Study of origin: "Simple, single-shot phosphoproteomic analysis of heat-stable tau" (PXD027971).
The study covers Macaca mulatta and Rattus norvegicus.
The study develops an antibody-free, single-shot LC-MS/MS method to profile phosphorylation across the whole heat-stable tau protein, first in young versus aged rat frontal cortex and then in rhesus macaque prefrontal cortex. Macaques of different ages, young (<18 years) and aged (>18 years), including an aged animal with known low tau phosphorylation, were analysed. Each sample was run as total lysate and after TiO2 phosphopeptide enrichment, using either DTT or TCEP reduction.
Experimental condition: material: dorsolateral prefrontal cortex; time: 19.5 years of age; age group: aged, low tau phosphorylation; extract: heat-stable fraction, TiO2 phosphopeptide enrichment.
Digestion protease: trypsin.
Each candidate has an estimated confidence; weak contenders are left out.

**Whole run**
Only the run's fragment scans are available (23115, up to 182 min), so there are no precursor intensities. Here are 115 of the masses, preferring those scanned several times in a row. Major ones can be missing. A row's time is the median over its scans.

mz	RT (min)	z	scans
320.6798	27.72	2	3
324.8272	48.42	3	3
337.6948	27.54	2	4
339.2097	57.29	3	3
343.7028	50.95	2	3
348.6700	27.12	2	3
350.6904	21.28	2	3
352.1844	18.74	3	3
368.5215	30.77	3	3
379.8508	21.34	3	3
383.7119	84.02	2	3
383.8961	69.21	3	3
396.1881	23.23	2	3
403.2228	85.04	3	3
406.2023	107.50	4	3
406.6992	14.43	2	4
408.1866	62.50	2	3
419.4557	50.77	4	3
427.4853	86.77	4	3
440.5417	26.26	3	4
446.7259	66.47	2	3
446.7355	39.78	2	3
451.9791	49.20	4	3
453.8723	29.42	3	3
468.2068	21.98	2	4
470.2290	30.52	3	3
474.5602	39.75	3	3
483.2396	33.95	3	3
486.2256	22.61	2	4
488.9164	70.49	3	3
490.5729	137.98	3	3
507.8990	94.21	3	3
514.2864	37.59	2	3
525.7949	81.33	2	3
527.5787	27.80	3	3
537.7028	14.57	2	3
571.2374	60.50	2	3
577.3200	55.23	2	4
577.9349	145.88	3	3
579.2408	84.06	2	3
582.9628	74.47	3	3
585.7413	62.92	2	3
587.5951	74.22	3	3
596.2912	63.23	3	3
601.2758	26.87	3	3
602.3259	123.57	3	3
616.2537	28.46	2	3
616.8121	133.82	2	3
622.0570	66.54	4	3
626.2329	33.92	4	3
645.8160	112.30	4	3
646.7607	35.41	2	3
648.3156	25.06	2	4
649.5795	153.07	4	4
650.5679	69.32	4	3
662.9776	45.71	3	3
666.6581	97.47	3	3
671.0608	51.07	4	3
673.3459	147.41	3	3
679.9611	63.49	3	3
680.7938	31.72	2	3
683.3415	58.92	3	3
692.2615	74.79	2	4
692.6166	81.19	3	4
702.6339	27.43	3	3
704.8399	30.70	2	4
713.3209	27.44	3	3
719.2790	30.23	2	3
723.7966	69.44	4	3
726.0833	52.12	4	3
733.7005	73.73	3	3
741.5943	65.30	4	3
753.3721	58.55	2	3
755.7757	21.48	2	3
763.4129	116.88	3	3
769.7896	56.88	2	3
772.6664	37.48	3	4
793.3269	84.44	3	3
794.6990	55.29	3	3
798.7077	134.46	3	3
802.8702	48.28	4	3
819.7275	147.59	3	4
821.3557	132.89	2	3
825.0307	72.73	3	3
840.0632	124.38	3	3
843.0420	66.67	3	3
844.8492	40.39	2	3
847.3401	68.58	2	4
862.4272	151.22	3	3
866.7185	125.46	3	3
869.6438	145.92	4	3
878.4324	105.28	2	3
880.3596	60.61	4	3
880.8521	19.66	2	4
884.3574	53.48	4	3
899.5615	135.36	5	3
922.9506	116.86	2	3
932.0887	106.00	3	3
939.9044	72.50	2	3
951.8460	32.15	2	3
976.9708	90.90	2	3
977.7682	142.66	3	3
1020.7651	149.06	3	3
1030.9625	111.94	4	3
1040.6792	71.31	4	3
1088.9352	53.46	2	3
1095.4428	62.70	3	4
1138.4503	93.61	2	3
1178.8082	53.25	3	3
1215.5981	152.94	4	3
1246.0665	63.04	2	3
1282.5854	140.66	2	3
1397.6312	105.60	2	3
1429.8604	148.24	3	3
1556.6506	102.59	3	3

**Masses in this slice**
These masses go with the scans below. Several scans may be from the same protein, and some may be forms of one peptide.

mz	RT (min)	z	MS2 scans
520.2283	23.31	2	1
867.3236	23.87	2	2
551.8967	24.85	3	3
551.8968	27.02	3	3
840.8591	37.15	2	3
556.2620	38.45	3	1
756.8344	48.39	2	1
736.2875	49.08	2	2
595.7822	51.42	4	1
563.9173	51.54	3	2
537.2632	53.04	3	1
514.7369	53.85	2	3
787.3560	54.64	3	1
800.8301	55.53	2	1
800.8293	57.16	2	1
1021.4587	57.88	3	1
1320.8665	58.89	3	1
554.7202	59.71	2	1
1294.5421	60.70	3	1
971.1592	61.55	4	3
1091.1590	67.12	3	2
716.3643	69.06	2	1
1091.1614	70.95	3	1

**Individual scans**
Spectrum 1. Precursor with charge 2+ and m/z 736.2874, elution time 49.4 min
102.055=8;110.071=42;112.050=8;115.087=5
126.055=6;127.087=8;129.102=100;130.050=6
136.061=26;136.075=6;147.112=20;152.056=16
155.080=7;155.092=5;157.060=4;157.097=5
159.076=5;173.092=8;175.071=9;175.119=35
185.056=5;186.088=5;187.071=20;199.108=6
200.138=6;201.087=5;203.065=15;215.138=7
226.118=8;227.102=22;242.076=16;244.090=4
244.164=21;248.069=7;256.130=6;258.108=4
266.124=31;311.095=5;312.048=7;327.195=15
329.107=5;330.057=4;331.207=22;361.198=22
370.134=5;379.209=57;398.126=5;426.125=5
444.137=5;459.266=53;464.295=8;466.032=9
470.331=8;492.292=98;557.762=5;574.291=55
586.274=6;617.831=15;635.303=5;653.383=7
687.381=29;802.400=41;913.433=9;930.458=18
Peak assignments: a2 at 175.071; y1 at 175.119; b2-H2O at 185.056; int GAG at 186.088; b2 at 203.065; b3-H2O at 242.076; int DGA at 244.090; b4-H3PO4 at 329.107; y3 at 331.207; b5-H3PO4 at 444.137; y5 at 459.266; y11-H3PO4^2 at 557.762; y6 at 574.291; y12-H3PO4^2 at 586.274; y7 at 687.381; y8 at 802.400; y9-NH3 at 913.433; y9 at 930.458
ID: DSGS[+79.9663]DQDLDGAGVR, almost certain, 98%
From: E3 ligase CCCH-type zinc finger domain-containing protein (EGK_13101, G7NPH6)

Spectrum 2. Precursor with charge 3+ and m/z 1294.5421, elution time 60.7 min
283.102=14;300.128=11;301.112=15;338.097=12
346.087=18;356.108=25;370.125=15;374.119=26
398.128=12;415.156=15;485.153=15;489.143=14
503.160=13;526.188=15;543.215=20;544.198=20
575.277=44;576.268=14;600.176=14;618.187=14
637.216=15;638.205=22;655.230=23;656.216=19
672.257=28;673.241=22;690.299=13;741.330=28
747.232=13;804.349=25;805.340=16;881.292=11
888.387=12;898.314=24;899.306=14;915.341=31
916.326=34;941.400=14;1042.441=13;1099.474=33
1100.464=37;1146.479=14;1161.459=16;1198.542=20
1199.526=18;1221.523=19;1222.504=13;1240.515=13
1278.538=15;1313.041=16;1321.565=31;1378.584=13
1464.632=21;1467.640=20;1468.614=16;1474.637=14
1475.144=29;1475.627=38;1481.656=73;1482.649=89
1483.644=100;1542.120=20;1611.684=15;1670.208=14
Peak assignments: b3-H2O at 283.102; int QGN at 300.128; b3 at 301.112; int EQ[+0.9840]D-H2O at 356.108; int EQ[+0.9840]D at 374.119; b4-NH3 at 398.128; b4 at 415.156; b5-NH3 at 526.188; b5 at 543.215; y5 at 575.277; b6-NH3 at 655.230; b6 at 672.257; y6 at 690.299; y14^2 at 741.330; y7 at 804.349; b8-H2O at 898.314; b8-NH3 at 899.306; b8 at 916.326; y8 at 941.400; y9 at 1042.441; y10 at 1099.474; y11 at 1198.542; b11-H2O at 1222.504; b11 at 1240.515; y24-NH3^2 at 1313.041; y24^2 at 1321.565; y14-NH3 at 1464.632; y27-H2O^2 at 1474.637; y27-NH3^2 at 1475.144; y14 at 1481.656; y14 isotope at 1482.649; y27^2 at 1483.644; y30^2 at 1670.208
ID: DQGNQEQ[+0.9840]DPNISNGEEEEEKEPGEVGTHNDNQEGK, about even, 40% or DQGNQ[+0.9840]EQDPNISNGEEEEEKEPGEVGTHNDNQEGK, less likely, 25% or DQGNQEQDPNISNGEEEEEKEPGEVGTHNDNQEGK at M+1, less likely, 5% or none of these, less likely, 30%
From: SPARC-like protein 1 (SPARCL1, F6R2E7), if the peptide is right

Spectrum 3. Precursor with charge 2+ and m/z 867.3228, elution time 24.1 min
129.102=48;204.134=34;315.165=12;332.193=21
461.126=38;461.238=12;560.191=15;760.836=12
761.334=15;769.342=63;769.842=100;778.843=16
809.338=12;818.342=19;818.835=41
Peak assignments: y1-H2O at 129.102; y2 at 204.134; y3-NH3 at 315.165; y3 at 332.193; y4 at 461.238; b7-H3PO4 at 809.338; parent-H3PO4^2 at 818.342
ID: S[+79.9663]KEESHEQS[+79.9663]AEQGK, about even, 45% or SKEES[+79.9663]HEQS[+79.9663]AEQGK, less likely, 25% or S[+79.9663]KEES[+79.9663]HEQSAEQGK, less likely, 15%
The fragments leave the site open.
From: SPARC-like protein 1 (SPARCL1, F6R2E7)

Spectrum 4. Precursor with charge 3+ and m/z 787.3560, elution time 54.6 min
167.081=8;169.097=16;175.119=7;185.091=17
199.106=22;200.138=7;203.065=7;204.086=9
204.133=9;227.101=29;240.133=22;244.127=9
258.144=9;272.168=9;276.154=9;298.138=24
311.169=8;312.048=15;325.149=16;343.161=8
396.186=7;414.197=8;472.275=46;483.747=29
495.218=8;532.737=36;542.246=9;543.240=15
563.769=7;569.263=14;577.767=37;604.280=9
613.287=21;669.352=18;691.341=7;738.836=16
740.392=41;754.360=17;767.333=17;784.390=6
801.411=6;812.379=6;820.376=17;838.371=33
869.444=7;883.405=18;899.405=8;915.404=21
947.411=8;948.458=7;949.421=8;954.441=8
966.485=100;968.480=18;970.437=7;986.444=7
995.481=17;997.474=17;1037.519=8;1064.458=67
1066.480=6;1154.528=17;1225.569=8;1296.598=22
Peak assignments: b2-H2O at 167.081; int PA at 169.097; b2 at 185.091; int EP-CO at 199.106; int EP at 227.101; int PAA at 240.133; a3 at 244.127; y2-H2O at 258.144; y2 at 276.154; int EPA at 298.138; int PAAA at 311.169; b4-H2O at 325.149; b4 at 343.161; b5-H2O at 396.186; b5 at 414.197; y4 at 472.275; y10-H3PO4^2 at 483.747; y10^2 at 532.737; b11^2 at 542.246; b6 at 543.240; b12-NH3^2 at 569.263; b12^2 at 577.767; b13-H2O^2 at 604.280; b13^2 at 613.287; y7-H3PO4 at 669.352; y8-H3PO4 at 740.392; y7 at 767.333; y8 at 838.371; y9-H3PO4 at 869.444; b9 at 915.404; y10-H3PO4 at 966.485; y11-H3PO4 at 1037.519; y10 at 1064.458; b11-NH3 at 1066.480; b12 at 1154.528; b13 at 1225.569; b14 at 1296.598
ID: SPSAAEKDEPAAAAPEAGAS[+79.9663]PVEK, almost certain, 99%
From: Myristoylated alanine-rich C-kinase substrate (MARCKS, A0A1D5Q102)

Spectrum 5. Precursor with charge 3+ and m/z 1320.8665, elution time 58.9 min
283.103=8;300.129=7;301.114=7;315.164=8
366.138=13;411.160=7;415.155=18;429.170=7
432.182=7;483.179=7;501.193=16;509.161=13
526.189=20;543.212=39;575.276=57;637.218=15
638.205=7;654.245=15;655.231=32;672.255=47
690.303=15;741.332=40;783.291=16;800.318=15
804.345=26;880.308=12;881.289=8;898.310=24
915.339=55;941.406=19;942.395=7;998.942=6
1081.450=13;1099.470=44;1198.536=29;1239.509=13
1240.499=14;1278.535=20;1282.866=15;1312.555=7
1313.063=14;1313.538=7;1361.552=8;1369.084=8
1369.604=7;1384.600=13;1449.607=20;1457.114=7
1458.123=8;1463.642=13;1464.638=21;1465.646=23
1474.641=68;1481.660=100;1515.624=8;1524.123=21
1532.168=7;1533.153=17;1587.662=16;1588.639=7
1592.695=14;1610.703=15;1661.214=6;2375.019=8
Peak assignments: b3-H2O at 283.103; int QGN at 300.129; b3 at 301.114; y3-H2O at 315.164; b4 at 415.155; int GNQE at 429.170; int QEQD at 501.193; b5-NH3 at 526.189; b5 at 543.212; y5 at 575.276; b6-H2O at 654.245; b6-NH3 at 655.231; b6 at 672.255; y6 at 690.303; y14^2 at 741.332; b7-NH3 at 783.291; b7 at 800.318; y7 at 804.345; b8-NH3 at 898.310; b8 at 915.339; y8 at 941.406; y18^2 at 998.942; y10-H2O at 1081.450; y10 at 1099.470; y11 at 1198.536; b11 at 1239.509; y24-H3PO4^2 at 1312.555; y24-H3PO4^2 isotope at 1313.063; y24^2 at 1361.552; y25-H3PO4^2 at 1369.084; y13 at 1384.600; y14-H2O at 1463.642; y14-NH3 at 1464.638; y14-NH3 isotope at 1465.646; y27-H3PO4^2 at 1474.641; y14 at 1481.660; y28-H3PO4^2 at 1532.168; y15-H2O at 1592.695; y15 at 1610.703
ID: DQGNQEQDPNIS[+79.9663]NGEEEEEKEPGEVGTHNDNQEGK, almost certain, 99%
From: SPARC-like protein 1 (SPARCL1, F6R2E7)

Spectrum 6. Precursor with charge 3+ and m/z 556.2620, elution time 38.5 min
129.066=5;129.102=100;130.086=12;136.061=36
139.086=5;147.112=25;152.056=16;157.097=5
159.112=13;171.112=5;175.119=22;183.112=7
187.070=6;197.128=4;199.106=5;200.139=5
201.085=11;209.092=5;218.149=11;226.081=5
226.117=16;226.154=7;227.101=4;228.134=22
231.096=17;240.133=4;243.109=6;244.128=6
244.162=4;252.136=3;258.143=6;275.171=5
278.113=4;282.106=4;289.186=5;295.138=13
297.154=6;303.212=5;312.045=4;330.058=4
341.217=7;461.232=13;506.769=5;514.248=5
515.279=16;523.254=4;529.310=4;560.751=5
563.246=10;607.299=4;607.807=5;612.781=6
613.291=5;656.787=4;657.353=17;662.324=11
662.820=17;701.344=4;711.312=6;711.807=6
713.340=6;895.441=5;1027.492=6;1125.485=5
Peak assignments: b2 at 129.066; y1-H2O at 129.102; y1-NH3 at 130.086; y1 at 147.112; a3 at 200.139; y2 at 218.149; int SVG-H2O at 226.117; b3 at 228.134; int SVG at 244.128; y5^2 at 258.143; y3 at 289.186; y10-H3PO4^2 at 514.248; y5 at 515.279; y10^2 at 563.246; y12-H3PO4^2 at 607.299; y12-H3PO4^2 isotope at 607.807; y11^2 at 612.781; y13-H2O^2 at 711.312; y13-NH3^2 at 711.807; y7-H3PO4 at 713.340; y10-H3PO4 at 1027.492; y10 at 1125.485
ID: AGVQSVGEKES[+79.9663]PEAAK, almost certain, 99%
From: E3 ligase CCCH-type zinc finger domain-containing protein (EGK_13101, G7NPH6)

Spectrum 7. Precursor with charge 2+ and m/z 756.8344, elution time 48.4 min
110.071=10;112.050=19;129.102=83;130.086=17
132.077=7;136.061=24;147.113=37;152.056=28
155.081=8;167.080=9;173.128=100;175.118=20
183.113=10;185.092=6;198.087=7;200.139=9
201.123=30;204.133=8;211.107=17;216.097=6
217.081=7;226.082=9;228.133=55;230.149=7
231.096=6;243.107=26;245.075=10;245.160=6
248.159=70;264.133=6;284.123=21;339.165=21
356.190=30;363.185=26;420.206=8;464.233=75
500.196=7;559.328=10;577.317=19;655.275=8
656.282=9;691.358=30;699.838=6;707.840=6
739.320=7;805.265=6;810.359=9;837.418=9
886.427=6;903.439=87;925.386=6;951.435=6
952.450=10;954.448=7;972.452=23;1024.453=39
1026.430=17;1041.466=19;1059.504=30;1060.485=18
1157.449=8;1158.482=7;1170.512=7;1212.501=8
Peak assignments: y1-H2O at 129.102; y1-NH3 at 130.086; y1 at 147.113; int QS-H2O at 198.087; a2 at 200.139; b2-NH3 at 211.107; int QS at 216.097; int TD at 217.081; b2 at 228.133; y2-H2O at 230.149; int NQ at 243.107; y2 at 248.159; b3-NH3 at 339.165; b3 at 356.190; y3 at 363.185; y4 at 464.233; y5 at 577.317; int PDNITD at 656.282; y6 at 691.358; parent-H3PO4^2 at 707.840; b7-NH3 at 805.265; y8 at 903.439; y9-H3PO4 at 972.452
ID: LNQSS[+79.9663]PDNITDTK, highly likely, 90% or LNQS[+79.9663]SPDNITDTK, less likely, 10%
The fragments leave the site open.
From: Calmodulin regulated spectrin associated protein family member 2 (CAMSAP2, F6VME1)

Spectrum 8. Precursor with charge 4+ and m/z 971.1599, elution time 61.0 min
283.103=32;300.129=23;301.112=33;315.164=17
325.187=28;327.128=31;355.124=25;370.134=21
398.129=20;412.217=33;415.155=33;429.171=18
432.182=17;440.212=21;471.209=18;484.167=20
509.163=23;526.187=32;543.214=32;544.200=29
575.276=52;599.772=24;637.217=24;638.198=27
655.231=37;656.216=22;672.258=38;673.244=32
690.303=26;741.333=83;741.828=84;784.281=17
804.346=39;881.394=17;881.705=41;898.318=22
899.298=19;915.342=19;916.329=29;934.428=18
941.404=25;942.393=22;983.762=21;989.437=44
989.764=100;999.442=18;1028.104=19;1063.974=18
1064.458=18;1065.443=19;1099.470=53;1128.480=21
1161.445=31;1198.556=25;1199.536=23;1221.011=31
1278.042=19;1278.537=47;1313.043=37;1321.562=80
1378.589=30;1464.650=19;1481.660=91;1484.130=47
Peak assignments: b3-H2O at 283.103; int QGN at 300.129; b3 at 301.112; y3-H2O at 315.164; int PNI at 325.187; int DPN at 327.128; b4-NH3 at 398.129; int PNIS at 412.217; b4 at 415.155; int GNQE at 429.171; int DPNI at 440.212; y8^2 at 471.209; b5-NH3 at 526.187; b5 at 543.214; y5 at 575.276; y11^2 at 599.772; b6-NH3 at 655.231; b6 at 672.258; y6 at 690.303; y14^2 at 741.333; y14^2 isotope at 741.828; y7 at 804.346; y24^3 at 881.705; b8-NH3 at 898.318; b8 at 915.342; y17^2 at 934.428; y8 at 941.404; y34^4 at 942.393; y27^3 at 989.764; y28^3 at 1028.104; y10 at 1099.470; y11 at 1198.556; y22^2 at 1221.011; y23^2 at 1278.537; y24-H2O^2 at 1313.043; y25^2 at 1378.589; y14-NH3 at 1464.650; y14 at 1481.660; y27^2 at 1484.130
ID: DQGNQEQDPNISN[+0.9840]GEEEEEKEPGEVGTHNDNQEGK, less likely, 35% or DQGNQEQDPNISNGEEEEEKEPGEVGTHNDNQEGK at M+1, less likely, 20% or DQGNQEQDPN[+0.9840]ISNGEEEEEKEPGEVGTHNDNQEGK, less likely, 15% or DQGNQ[+0.9840]EQDPNISNGEEEEEKEPGEVGTHNDNQEGK, less likely, 10% or none of these, less likely, 20%
From: SPARC-like protein 1 (SPARCL1, F6R2E7), if the peptide is right

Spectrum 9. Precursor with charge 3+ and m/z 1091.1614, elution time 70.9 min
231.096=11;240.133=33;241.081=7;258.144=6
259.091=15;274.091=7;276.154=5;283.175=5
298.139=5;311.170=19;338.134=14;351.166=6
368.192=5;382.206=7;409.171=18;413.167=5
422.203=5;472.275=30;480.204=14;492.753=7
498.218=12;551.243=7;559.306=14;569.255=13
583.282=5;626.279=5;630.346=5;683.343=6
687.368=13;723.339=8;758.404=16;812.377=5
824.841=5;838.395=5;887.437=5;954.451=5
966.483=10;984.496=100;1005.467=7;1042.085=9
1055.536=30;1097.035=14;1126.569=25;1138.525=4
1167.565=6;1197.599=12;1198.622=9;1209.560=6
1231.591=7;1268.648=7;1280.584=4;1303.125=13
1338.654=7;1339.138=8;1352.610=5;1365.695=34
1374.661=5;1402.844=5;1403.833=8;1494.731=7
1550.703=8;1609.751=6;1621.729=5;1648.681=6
Peak assignments: a2 at 231.096; int PAA at 240.133; b2-H2O at 241.081; y2-H2O at 258.144; b2 at 259.091; y2 at 276.154; int EPA at 298.139; int PAAA at 311.170; b3-H2O at 338.134; int PAAAG at 368.192; int PAAAA at 382.206; b4-H2O at 409.171; int DEPA at 413.167; y4 at 472.275; b5-H2O at 480.204; y10^2 at 492.753; b5 at 498.218; b6-H2O at 551.243; y5 at 559.306; b6 at 569.255; b7 at 626.279; y6 at 630.346; y15^2 at 683.343; y7 at 687.368; y8 at 758.404; y9 at 887.437; y10-H2O at 966.483; y10 at 984.496; y11 at 1055.536; y23^2 at 1097.035; y12 at 1126.569; y13 at 1197.599; y14 at 1268.648; y29-H3PO4^2 at 1303.125; y30-H3PO4^2 at 1338.654; y15 at 1365.695; y16 at 1494.731; y17 at 1609.751
ID: EEPAAAGSGAAS[+79.9663]PSAAEKDEPAAAAPEAGASPVEK, highly likely, 85% or EEPAAAGS[+79.9663]GAASPSAAEKDEPAAAAPEAGASPVEK, less likely, 10%
The fragments leave the site open.
From: Myristoylated alanine-rich C-kinase substrate (MARCKS, A0A1D5Q102)

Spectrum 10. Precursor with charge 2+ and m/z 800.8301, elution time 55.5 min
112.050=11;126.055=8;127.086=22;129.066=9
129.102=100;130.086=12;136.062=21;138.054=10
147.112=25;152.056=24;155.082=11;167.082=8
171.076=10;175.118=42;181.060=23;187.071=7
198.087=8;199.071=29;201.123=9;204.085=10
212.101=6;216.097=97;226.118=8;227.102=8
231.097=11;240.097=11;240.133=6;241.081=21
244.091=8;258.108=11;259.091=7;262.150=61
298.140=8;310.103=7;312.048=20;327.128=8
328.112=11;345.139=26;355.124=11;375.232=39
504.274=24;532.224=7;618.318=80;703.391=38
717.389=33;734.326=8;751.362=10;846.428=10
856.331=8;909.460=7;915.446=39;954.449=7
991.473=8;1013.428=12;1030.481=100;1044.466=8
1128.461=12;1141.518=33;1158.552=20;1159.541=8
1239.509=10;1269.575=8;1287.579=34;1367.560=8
Peak assignments: y1 at 175.118; b2-H2O at 198.087; b2-NH3 at 199.071; int LS at 201.123; b2 at 216.097; int QE-H2O at 240.097; int QD at 244.091; int QE at 258.108; y2 at 262.150; b3-H2O at 327.128; b3-NH3 at 328.112; b3 at 345.139; y3 at 375.232; y4 at 504.274; y5 at 618.318; y6 at 717.389; y7 at 846.428; y8-H3PO4 at 915.446; y8 at 1013.428; y9-H3PO4 at 1030.481; y9 at 1128.461; y11-H3PO4 at 1287.579
ID: SQEQDS[+79.9663]EVNELSR, almost certain, 99%
From: E3 ligase CCCH-type zinc finger domain-containing protein (EGK_13101, G7NPH6)

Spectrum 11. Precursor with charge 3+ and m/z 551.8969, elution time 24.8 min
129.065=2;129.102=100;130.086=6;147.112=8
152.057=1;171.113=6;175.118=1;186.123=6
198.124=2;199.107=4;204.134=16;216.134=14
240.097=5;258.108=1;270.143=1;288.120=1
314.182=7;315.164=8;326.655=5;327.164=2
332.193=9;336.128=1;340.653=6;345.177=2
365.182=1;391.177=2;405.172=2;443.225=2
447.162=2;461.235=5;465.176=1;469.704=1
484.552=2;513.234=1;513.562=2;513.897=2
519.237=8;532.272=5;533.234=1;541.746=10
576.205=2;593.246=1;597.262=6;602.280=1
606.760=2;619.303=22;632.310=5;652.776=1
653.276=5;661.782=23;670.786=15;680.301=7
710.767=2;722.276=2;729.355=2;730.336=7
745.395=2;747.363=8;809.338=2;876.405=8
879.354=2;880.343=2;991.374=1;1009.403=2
Peak assignments: y1-H2O at 129.102; y1-NH3 at 130.086; y1 at 147.112; y2-H2O at 186.123; b2-H2O at 198.124; b2-NH3 at 199.107; y2 at 204.134; b2 at 216.134; int EQ-H2O at 240.097; int EQ at 258.108; int SAE at 288.120; y3-H2O at 314.182; y3-NH3 at 315.164; b3-H2O at 327.164; y3 at 332.193; b6-H3PO4^2 at 340.653; b3 at 345.177; y7-H2O^2 at 365.182; b7-H3PO4^2 at 405.172; y4-H2O at 443.225; y4 at 461.235; parent-H3PO4^3 at 519.237; y5 at 532.272; y10-H3PO4^2 at 541.746; y6-NH3 at 602.280; y6 at 619.303; y12-H3PO4^2 at 670.786; b6-H3PO4 at 680.301; y12-H2O^2 at 710.767; y7-H2O at 729.355; y7-NH3 at 730.336; y7 at 747.363; b7-H3PO4 at 809.338; y8 at 876.405
ID: SKEES[+79.9663]HEQSAEQGK, almost certain, 99%
From: SPARC-like protein 1 (SPARCL1, F6R2E7)

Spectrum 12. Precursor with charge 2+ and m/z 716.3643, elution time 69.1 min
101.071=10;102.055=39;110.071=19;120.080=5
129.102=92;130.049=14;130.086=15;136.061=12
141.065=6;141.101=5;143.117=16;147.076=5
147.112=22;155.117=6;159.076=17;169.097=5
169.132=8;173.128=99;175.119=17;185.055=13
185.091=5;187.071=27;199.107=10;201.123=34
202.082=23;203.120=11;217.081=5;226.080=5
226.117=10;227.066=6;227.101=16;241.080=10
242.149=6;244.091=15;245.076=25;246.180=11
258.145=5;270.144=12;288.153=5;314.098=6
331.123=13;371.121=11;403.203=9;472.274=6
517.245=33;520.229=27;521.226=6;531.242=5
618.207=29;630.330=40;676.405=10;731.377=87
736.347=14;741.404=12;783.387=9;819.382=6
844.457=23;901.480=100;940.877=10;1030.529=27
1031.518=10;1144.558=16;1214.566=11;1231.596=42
Peak assignments: E immonium at 102.055; int EG-CO at 159.076; a2 at 173.128; y1 at 175.119; int EG at 187.071; b2 at 201.123; int SN at 202.082; int NE-H2O at 226.080; int NE at 244.091; b3-H2O at 270.144; b3 at 288.153; int SNE at 331.123; y3 at 403.203; y4 at 517.245; b5 at 531.242; y5 at 630.330; y6 at 731.377; y7 at 844.457; y8 at 901.480; y9 at 1030.529; y10 at 1144.558; y11-NH3 at 1214.566; y11 at 1231.596
ID: SISNEGLTLNNNR, almost certain, 99%
From: Calmodulin regulated spectrin associated protein family member 2 (CAMSAP2, F6VME1)

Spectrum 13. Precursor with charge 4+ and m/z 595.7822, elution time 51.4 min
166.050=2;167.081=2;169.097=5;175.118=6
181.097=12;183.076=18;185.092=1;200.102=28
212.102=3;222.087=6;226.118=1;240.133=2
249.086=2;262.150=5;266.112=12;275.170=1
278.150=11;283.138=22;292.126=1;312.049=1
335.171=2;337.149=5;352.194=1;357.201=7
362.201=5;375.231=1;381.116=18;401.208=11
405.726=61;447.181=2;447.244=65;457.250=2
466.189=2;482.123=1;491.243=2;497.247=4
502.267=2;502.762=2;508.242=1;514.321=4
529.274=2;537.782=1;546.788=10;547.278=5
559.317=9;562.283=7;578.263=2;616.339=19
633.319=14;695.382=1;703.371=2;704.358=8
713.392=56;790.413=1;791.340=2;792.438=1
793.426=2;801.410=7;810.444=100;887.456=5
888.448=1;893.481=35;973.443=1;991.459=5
Peak assignments: y3 at 275.170; y4 at 362.201; y9^2 at 401.208; y5 at 491.243; y6 at 562.283; y7 at 633.319; y8 at 704.358; y9 at 801.410; y10 at 888.448
ID: AN[+0.9840]GQENGHVKVNGDASPAAAESGAK, less likely, 35% or ANGQEN[+0.9840]GHVKVNGDASPAAAESGAK, less likely, 25% or ANGQENGHVKVN[+0.9840]GDASPAAAESGAK, less likely, 25% or none of these, less likely, 15%
From: Myristoylated alanine-rich C-kinase substrate (MARCKS, A0A1D5Q102)

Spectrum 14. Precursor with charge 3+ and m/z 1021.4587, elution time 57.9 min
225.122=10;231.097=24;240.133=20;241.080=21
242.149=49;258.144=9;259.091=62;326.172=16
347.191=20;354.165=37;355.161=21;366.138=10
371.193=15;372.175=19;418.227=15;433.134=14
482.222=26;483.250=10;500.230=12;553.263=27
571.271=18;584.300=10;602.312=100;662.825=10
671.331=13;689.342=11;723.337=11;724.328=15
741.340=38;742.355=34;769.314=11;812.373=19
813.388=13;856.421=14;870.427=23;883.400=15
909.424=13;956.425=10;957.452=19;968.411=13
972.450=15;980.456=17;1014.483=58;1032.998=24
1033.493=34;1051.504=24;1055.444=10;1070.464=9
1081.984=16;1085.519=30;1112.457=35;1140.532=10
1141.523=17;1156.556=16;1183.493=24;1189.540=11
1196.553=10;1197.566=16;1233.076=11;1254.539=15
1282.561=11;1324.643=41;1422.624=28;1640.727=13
Peak assignments: a2 at 231.097; int APA at 240.133; b2-H2O at 241.080; int LQ at 242.149; y2-H2O at 258.144; b2 at 259.091; y3 at 347.191; b3-H2O at 354.165; int PAAD at 355.161; int ELQ at 371.193; b3 at 372.175; y4 at 418.227; b4-H2O at 482.222; b4 at 500.230; b5-H2O at 553.263; b5 at 571.271; y6-H2O at 584.300; y6 at 602.312; y16-H3PO4^2 at 662.825; y7-H3PO4 at 671.331; b7-H2O at 724.328; y7 at 769.314; b16-NH3^2 at 812.373; y10-H3PO4 at 870.427; y11-H3PO4 at 957.452; y10 at 968.411; y12-H3PO4 at 1014.483; y23-H3PO4^2 at 1032.998; y23-H3PO4^2 isotope at 1033.493; y11 at 1055.444; y23^2 at 1081.984; y13-H3PO4 at 1085.519; y12 at 1112.457; y26-H3PO4^2 at 1140.532; y14-H3PO4 at 1156.556; y13 at 1183.493; y26^2 at 1189.540; y27-H3PO4^2 at 1197.566; y28-H3PO4^2 at 1233.076; b13 at 1254.539; y16-H3PO4 at 1324.643; y16 at 1422.624; b16 at 1640.727
ID: EELQANGSAPAADKEEPAAAGSGAAS[+79.9663]PSAAEK, almost certain, 99%
From: Myristoylated alanine-rich C-kinase substrate (MARCKS, A0A1D5Q102)

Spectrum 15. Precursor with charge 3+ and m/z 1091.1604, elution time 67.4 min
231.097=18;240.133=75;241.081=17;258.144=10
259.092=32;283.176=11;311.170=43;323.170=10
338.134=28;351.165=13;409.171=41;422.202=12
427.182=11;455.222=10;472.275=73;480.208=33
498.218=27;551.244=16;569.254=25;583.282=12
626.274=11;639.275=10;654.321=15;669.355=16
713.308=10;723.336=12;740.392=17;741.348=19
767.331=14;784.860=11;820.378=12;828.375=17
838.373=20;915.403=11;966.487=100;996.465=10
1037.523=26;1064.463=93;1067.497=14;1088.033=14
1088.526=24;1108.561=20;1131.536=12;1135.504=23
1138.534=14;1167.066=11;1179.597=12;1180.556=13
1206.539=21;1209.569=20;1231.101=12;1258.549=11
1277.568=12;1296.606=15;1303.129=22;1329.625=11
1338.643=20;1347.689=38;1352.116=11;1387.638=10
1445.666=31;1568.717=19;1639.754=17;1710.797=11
The same precursor as scan 9, but 4 min earlier. A modification may sit on another residue here, which would move the fragments between the two sites. Shared peaks include that scan's b2, b5, b6, b7 and y4.
Peak assignments: a2 at 231.097; int PAA at 240.133; b2-H2O at 241.081; y2-H2O at 258.144; b2 at 259.092; int PAAA at 311.170; b3-H2O at 338.134; b4-H2O at 409.171; b4 at 427.182; int PAAAGS at 455.222; y4 at 472.275; b5-H2O at 480.208; b5 at 498.218; b6-H2O at 551.244; b6 at 569.254; b7 at 626.274; y5 at 639.275; y7-H3PO4 at 669.355; b8 at 713.308; y15^2 at 723.336; y8-H3PO4 at 740.392; y7 at 767.331; y8 at 838.373; y10-H3PO4 at 966.487; y11-H3PO4 at 1037.523; y10 at 1064.463; y23-H3PO4^2 at 1088.033; y23-H3PO4^2 isotope at 1088.526; y12-H3PO4 at 1108.561; y24-H3PO4^2 at 1131.536; y11 at 1135.504; y25-H3PO4^2 at 1167.066; y13-H3PO4 at 1179.597; y12 at 1206.539; y27-H3PO4^2 at 1231.101; y13 at 1277.568; y29-H3PO4^2 at 1303.129; y30-H3PO4^2 at 1338.643; y15-H3PO4 at 1347.689; y29^2 at 1352.116; y30^2 at 1387.638; y15 at 1445.666
ID: EEPAAAGSGAASPSAAEKDEPAAAAPEAGAS[+79.9663]PVEK, almost certain, 99%
From: Myristoylated alanine-rich C-kinase substrate (MARCKS, A0A1D5Q102)

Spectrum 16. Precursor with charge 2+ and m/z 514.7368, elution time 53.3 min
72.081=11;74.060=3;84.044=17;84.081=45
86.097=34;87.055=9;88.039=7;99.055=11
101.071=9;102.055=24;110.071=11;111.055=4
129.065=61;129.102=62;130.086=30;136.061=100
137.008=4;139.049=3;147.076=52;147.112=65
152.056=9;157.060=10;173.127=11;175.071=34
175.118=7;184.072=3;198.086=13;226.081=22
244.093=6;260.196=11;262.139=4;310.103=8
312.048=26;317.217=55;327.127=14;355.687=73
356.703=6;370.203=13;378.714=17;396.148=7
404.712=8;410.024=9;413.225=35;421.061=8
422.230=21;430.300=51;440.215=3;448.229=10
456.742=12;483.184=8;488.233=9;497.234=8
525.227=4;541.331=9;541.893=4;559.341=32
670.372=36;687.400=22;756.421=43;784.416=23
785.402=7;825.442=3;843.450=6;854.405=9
Peak assignments: E-H2O immonium at 84.044; K-NH3 immonium at 84.081; L/I immonium at 86.097; Q immonium at 101.071; E immonium at 102.055; y1-H2O at 129.102; y1-NH3 at 130.086; a2 at 147.076; y1 at 147.112; b2-H2O at 157.060; b2 at 175.071; b3-H3PO4 at 244.093; y2 at 260.196; y3 at 317.217; y7-H3PO4^2 at 378.714; y8-H3PO4^2 at 422.230; y4 at 430.300; y5-H2O at 541.331; y5 at 559.341; y6-NH3 at 670.372; y6 at 687.400; y7-H3PO4 at 756.421; y8-H3PO4 at 843.450; y7 at 854.405
ID: SSS[+79.9663]QELGLK, almost certain, 99%
From: SPARC-like protein 1 (SPARCL1, F6R2E7)

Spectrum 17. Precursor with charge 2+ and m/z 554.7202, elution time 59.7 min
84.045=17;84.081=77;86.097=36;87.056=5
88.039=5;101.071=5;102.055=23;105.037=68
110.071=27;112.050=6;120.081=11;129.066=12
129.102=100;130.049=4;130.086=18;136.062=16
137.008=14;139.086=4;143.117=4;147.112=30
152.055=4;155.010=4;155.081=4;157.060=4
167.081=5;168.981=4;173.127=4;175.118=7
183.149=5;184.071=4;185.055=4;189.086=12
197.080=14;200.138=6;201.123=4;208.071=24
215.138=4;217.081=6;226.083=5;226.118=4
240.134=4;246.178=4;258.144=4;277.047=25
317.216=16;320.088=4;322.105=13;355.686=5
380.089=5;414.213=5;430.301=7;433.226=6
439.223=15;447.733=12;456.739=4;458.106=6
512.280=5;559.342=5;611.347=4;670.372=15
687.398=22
Relative to scan 16, the neutral mass is about 79.97 Da heavier. Shared peaks include that scan's y1, y3, y4, y5 and y6.
Peak assignments: E-H2O immonium at 84.045; K-NH3 immonium at 84.081; L/I immonium at 86.097; Q immonium at 101.071; E immonium at 102.055; y1-H2O at 129.102; y1-NH3 at 130.086; y1 at 147.112; b2-H3PO4 at 157.060; y3 at 317.216; y4 at 430.301; y5 at 559.342; y6-NH3 at 670.372; y6 at 687.398
ID: S[+79.9663]SS[+79.9663]QELGLK, about even, 55% or SS[+79.9663]S[+79.9663]QELGLK, less likely, 25% or S[+79.9663]S[+79.9663]SQELGLK, less likely, 15%
The fragments leave the site open.
From: SPARC-like protein 1 (SPARCL1, F6R2E7)

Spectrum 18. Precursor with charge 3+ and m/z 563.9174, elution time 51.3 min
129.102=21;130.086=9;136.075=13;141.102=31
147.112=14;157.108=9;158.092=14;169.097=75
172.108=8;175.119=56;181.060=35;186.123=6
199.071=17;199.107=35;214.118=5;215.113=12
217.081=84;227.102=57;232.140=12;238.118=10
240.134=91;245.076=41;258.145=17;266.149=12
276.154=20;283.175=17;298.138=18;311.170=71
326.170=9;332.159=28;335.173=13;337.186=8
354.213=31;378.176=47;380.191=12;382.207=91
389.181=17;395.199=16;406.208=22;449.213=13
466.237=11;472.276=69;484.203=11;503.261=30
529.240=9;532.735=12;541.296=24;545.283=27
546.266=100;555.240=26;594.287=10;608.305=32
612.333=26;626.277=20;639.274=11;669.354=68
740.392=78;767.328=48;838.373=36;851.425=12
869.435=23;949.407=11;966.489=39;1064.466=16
Against scan 4, the neutral mass is about 670.32 Da lighter. Shared peaks include that scan's y2, y4, y7, y8, y10 and y10^2. Shifted by that mass: that scan's b12 to 484.203 (b5 here), b13 to 555.240 (b6 here), b14 to 626.277 (b7 here).
Peak assignments: y1-H2O at 129.102; y1-NH3 at 130.086; y1 at 147.112; int AAA at 214.118; a2 at 217.081; int PAA at 240.134; b2 at 245.076; y2-H2O at 258.145; y2 at 276.154; int EPA at 298.138; int PAAA at 311.170; int PVE at 326.170; int PAAAA at 382.207; y4 at 472.276; b5 at 484.203; y10^2 at 532.735; y5-H3PO4 at 541.296; b6 at 555.240; y6-H3PO4 at 612.333; b7 at 626.277; y5 at 639.274; y7-H3PO4 at 669.354; y8-H3PO4 at 740.392; y7 at 767.328; y8 at 838.373; y9-H3PO4 at 869.435; y9-H2O at 949.407; y10-H3PO4 at 966.489; y10 at 1064.466
ID: DEPAAAAPEAGAS[+79.9663]PVEK, almost certain, 99%
From: Myristoylated alanine-rich C-kinase substrate (MARCKS, A0A1D5Q102)

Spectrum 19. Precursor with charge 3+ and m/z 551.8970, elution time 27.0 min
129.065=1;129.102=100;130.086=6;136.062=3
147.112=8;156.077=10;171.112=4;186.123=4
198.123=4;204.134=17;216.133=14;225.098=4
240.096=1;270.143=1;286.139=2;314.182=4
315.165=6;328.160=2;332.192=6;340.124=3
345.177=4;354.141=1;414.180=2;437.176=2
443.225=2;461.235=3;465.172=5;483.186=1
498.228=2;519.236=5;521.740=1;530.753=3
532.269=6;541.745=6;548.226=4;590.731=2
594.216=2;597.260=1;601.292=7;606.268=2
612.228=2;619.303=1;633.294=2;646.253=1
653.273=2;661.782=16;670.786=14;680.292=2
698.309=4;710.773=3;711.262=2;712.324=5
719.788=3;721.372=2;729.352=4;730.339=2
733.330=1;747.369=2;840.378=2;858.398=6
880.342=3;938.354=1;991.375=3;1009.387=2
Same precursor as scan 11, but 2 min later. A modification may sit on another residue here, which would move the fragments between the two sites. The peaks in common include that scan's b2, b3, y1, y2, y3, y4 and y5.
Peak assignments: y1-H2O at 129.102; y1-NH3 at 130.086; y1 at 147.112; y2-H2O at 186.123; b2-H2O at 198.123; y2 at 204.134; b2 at 216.133; int SH at 225.098; y3-H2O at 314.182; y3-NH3 at 315.165; y3 at 332.192; b3 at 345.177; int ESH at 354.141; b7^2 at 414.180; y11^3 at 437.176; y4-H2O at 443.225; y4 at 461.235; int EESH at 483.186; y9-H3PO4^2 at 498.228; parent-H3PO4^3 at 519.236; y5 at 532.269; y10-H3PO4^2 at 541.745; y10^2 at 590.731; y6-H3PO4 at 601.292; y11-H3PO4^2 at 606.268; y11-H2O^2 at 646.253; y12-H3PO4^2 at 670.786; b6-H2O at 680.292; b6 at 698.309; y12-H2O^2 at 710.773; y12-NH3^2 at 711.262; y7-H3PO4 at 729.352; y8-H3PO4 at 858.398; y8-H2O at 938.354
ID: SKEESHEQS[+79.9663]AEQGK, almost certain, 98%
From: SPARC-like protein 1 (SPARCL1, F6R2E7)

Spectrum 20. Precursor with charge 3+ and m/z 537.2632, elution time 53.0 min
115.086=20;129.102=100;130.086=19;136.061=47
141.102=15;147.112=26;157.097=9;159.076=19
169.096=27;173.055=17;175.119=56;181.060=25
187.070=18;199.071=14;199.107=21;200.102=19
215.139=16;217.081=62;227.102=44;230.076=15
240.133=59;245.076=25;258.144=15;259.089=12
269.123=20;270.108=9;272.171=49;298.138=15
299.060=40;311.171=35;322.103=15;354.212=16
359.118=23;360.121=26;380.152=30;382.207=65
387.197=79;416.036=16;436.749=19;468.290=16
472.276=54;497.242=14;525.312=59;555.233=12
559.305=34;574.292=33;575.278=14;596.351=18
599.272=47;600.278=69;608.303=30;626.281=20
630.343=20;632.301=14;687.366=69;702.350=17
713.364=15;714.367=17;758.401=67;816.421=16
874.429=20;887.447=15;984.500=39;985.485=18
Against scan 18, this peptide measures about 79.96 Da lighter. Shared peaks include scan 18's b2, b6, b7, y1 and y4. Shifted by that mass: that scan's y5 to 559.305, y7 to 687.366, y8 to 758.401, y10 to 984.500.
Peak assignments: y1-H2O at 129.102; y1-NH3 at 130.086; y1 at 147.112; int AGA at 200.102; a2 at 217.081; int PAA at 240.133; b2 at 245.076; y2-H2O at 258.144; int EPA at 298.138; int PAAA at 311.171; int PAAAA at 382.207; y4 at 472.276; b6 at 555.233; y5 at 559.305; b7 at 626.281; y6 at 630.343; y7 at 687.366; y8 at 758.401; y9 at 887.447; y10 at 984.500
ID: DEPAAAAPEAGASPVEK, almost certain, 99%
From: Myristoylated alanine-rich C-kinase substrate (MARCKS, A0A1D5Q102)

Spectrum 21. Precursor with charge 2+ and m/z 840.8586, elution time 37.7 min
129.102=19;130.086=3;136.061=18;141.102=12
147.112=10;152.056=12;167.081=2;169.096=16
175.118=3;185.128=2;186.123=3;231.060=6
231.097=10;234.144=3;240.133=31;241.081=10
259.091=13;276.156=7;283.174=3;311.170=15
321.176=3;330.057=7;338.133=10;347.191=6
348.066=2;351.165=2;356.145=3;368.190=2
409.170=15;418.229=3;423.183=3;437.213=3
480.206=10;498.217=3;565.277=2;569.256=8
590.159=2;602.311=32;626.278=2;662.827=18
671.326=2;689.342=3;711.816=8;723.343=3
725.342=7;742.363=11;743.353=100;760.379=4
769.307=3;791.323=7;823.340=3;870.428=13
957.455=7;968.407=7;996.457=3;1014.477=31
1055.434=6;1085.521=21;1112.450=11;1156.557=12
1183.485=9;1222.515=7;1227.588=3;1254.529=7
Compared with scan 14, this peptide measures about 1381.65 Da lighter. Recurring here: scan 14's y3, y4, y6, y7, y10, y11, y12 and y13.
Peak assignments: y1-H2O at 129.102; y1-NH3 at 130.086; int PA-CO at 141.102; y1 at 147.112; int PA at 169.096; a2 at 231.097; int PAA at 240.133; b2-H2O at 241.081; b2 at 259.091; y2 at 276.156; int PAAA at 311.170; b3-H2O at 338.133; y3 at 347.191; b3 at 356.145; int PAAAG at 368.190; b4-H2O at 409.170; y4 at 418.229; b5-H2O at 480.206; b5 at 498.217; b6 at 569.256; y6 at 602.311; b7 at 626.278; y16-H3PO4^2 at 662.827; y7-H3PO4 at 671.326; y16^2 at 711.816; y8-H3PO4 at 742.363; y7 at 769.307; y10-H3PO4 at 870.428; y11-H3PO4 at 957.455; y10 at 968.407; y12-H3PO4 at 1014.477; y11 at 1055.434; y13-H3PO4 at 1085.521; y12 at 1112.450; y14-H3PO4 at 1156.557; y13 at 1183.485; y15-H3PO4 at 1227.588; y14 at 1254.529
ID: EEPAAAGSGAAS[+79.9663]PSAAEK, almost certain, 99%
From: Myristoylated alanine-rich C-kinase substrate (MARCKS, A0A1D5Q102)

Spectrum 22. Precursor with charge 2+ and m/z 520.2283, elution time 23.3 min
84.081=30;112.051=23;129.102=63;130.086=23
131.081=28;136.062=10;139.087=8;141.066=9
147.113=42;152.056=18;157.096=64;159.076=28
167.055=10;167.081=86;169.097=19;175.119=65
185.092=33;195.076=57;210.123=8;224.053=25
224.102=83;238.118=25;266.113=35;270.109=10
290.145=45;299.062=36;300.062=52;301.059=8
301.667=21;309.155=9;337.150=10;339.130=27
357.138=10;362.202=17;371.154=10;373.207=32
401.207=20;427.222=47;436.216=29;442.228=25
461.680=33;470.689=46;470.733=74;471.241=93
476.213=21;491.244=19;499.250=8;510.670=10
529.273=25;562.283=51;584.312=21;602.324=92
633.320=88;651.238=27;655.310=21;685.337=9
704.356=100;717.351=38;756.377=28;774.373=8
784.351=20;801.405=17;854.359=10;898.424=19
Peak assignments: K-NH3 immonium at 84.081; y1-H2O at 129.102; y1-NH3 at 130.086; b2-H3PO4 at 141.066; y1 at 147.113; b3-H3PO4 at 238.118; b4-H3PO4 at 309.155; y4 at 362.202; y9^2 at 401.207; parent-H3PO4^2 at 471.241; y5 at 491.244; y6 at 562.283; y7 at 633.320; y8 at 704.356; y9 at 801.405
ID: AS[+79.9663]PAAAESGAK, almost certain, 99%
From: Myristoylated alanine-rich C-kinase substrate (MARCKS, A0A1D5Q102)

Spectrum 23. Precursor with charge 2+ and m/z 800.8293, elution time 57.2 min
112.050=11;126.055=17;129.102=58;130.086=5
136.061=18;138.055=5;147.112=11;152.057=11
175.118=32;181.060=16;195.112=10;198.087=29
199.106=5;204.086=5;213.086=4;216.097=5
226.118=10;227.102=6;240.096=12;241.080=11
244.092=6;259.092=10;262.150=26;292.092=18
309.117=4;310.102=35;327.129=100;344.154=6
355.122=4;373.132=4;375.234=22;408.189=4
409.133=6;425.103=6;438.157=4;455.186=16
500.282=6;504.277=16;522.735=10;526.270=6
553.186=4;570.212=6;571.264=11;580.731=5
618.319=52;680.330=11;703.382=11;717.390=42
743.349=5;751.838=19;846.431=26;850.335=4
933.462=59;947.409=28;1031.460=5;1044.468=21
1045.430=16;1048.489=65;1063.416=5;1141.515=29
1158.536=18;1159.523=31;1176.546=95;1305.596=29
Same precursor as scan 10, but 2 min later. A modification may sit on another residue here, which would move the fragments between the two sites. Shared peaks include scan 10's y1, y2, y3, y4, y5, y6 and y7.
Peak assignments: y1 at 175.118; b2-H3PO4 at 198.087; int QD-CO at 216.097; int QD at 244.092; y2 at 262.150; b3-H3PO4 at 327.129; int EQD-H2O at 355.122; int EQD at 373.132; y3 at 375.234; b3 at 425.103; b4-H3PO4 at 455.186; y4 at 504.277; b5-H3PO4 at 570.212; y5 at 618.319; y6 at 717.390; parent-H3PO4^2 at 751.838; y7 at 846.431; y8 at 933.462; y9-NH3 at 1031.460; y9 at 1048.489; y10-H2O at 1158.536; y10-NH3 at 1159.523; y10 at 1176.546; y11 at 1305.596
ID: S[+79.9663]QEQDSEVNELSR, almost certain, 99%
From: E3 ligase CCCH-type zinc finger domain-containing protein (EGK_13101, G7NPH6)

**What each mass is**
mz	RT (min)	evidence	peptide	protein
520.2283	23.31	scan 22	AS[+79.9663]PAAAESGAK	MARCKS
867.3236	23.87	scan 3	S[+79.9663]KEESHEQS[+79.9663]AEQGK (site uncertain)	SPARCL1
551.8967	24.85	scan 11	SKEES[+79.9663]HEQSAEQGK	SPARCL1
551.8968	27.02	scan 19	SKEESHEQS[+79.9663]AEQGK	SPARCL1
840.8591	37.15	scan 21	EEPAAAGSGAAS[+79.9663]PSAAEK	MARCKS
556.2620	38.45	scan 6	AGVQSVGEKES[+79.9663]PEAAK	E3 ligase CCCH-type zinc finger domain-containing protein (G7NPH6)
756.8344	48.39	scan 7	LNQSS[+79.9663]PDNITDTK (site uncertain)	CAMSAP2
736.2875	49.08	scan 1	DSGS[+79.9663]DQDLDGAGVR	E3 ligase CCCH-type zinc finger domain-containing protein (G7NPH6)
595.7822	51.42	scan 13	AN[+0.9840]GQENGHVKVNGDASPAAAESGAK (uncertain)	MARCKS
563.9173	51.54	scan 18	DEPAAAAPEAGAS[+79.9663]PVEK	MARCKS
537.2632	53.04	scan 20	DEPAAAAPEAGASPVEK	MARCKS
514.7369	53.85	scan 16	SSS[+79.9663]QELGLK	SPARCL1
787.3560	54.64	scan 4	SPSAAEKDEPAAAAPEAGAS[+79.9663]PVEK	MARCKS
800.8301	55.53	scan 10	SQEQDS[+79.9663]EVNELSR	E3 ligase CCCH-type zinc finger domain-containing protein (G7NPH6)
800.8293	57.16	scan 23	S[+79.9663]QEQDSEVNELSR	E3 ligase CCCH-type zinc finger domain-containing protein (G7NPH6)
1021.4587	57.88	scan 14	EELQANGSAPAADKEEPAAAGSGAAS[+79.9663]PSAAEK	MARCKS
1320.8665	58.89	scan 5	DQGNQEQDPNIS[+79.9663]NGEEEEEKEPGEVGTHNDNQEGK	SPARCL1
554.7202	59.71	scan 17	S[+79.9663]SS[+79.9663]QELGLK (site uncertain)	SPARCL1
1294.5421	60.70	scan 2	DQGNQEQ[+0.9840]DPNISNGEEEEEKEPGEVGTHNDNQEGK (only a guess)	SPARCL1, if the peptide is right
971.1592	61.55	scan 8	DQGNQEQDPNISN[+0.9840]GEEEEEKEPGEVGTHNDNQEGK (only a guess)	SPARCL1, if the peptide is right
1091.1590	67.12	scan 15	EEPAAAGSGAASPSAAEKDEPAAAAPEAGAS[+79.9663]PVEK	MARCKS
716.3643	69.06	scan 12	SISNEGLTLNNNR	CAMSAP2
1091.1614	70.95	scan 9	EEPAAAGSGAAS[+79.9663]PSAAEKDEPAAAAPEAGASPVEK (site uncertain)	MARCKS

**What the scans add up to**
- Scans 1, 6, 10 and 23: 3 peptides of E3 ligase CCCH-type zinc finger domain-containing protein (EGK_13101, G7NPH6). These scans cover residues 31-44, 77-89 and 168-183 of its 976 residues.
- Scans 3, 5, 11, 16, 17 and 19: 3 peptides of SPARC-like protein 1 (SPARCL1, F6R2E7). These scans cover residues 76-98 and 187-221 of its 673 residues. Scans 2 and 8 may belong here too.
- Scans 4, 9, 13, 14, 15, 18, 20, 21 and 22: 7 peptides of Myristoylated alanine-rich C-kinase substrate (MARCKS, A0A1D5Q102). These scans cover residues 31-104 of its 331 residues.
- Scans 7 and 12: 2 peptides of Calmodulin regulated spectrin associated protein family member 2 (CAMSAP2, F6VME1). These scans cover residues 462-474 and 595-607 of its 1489 residues.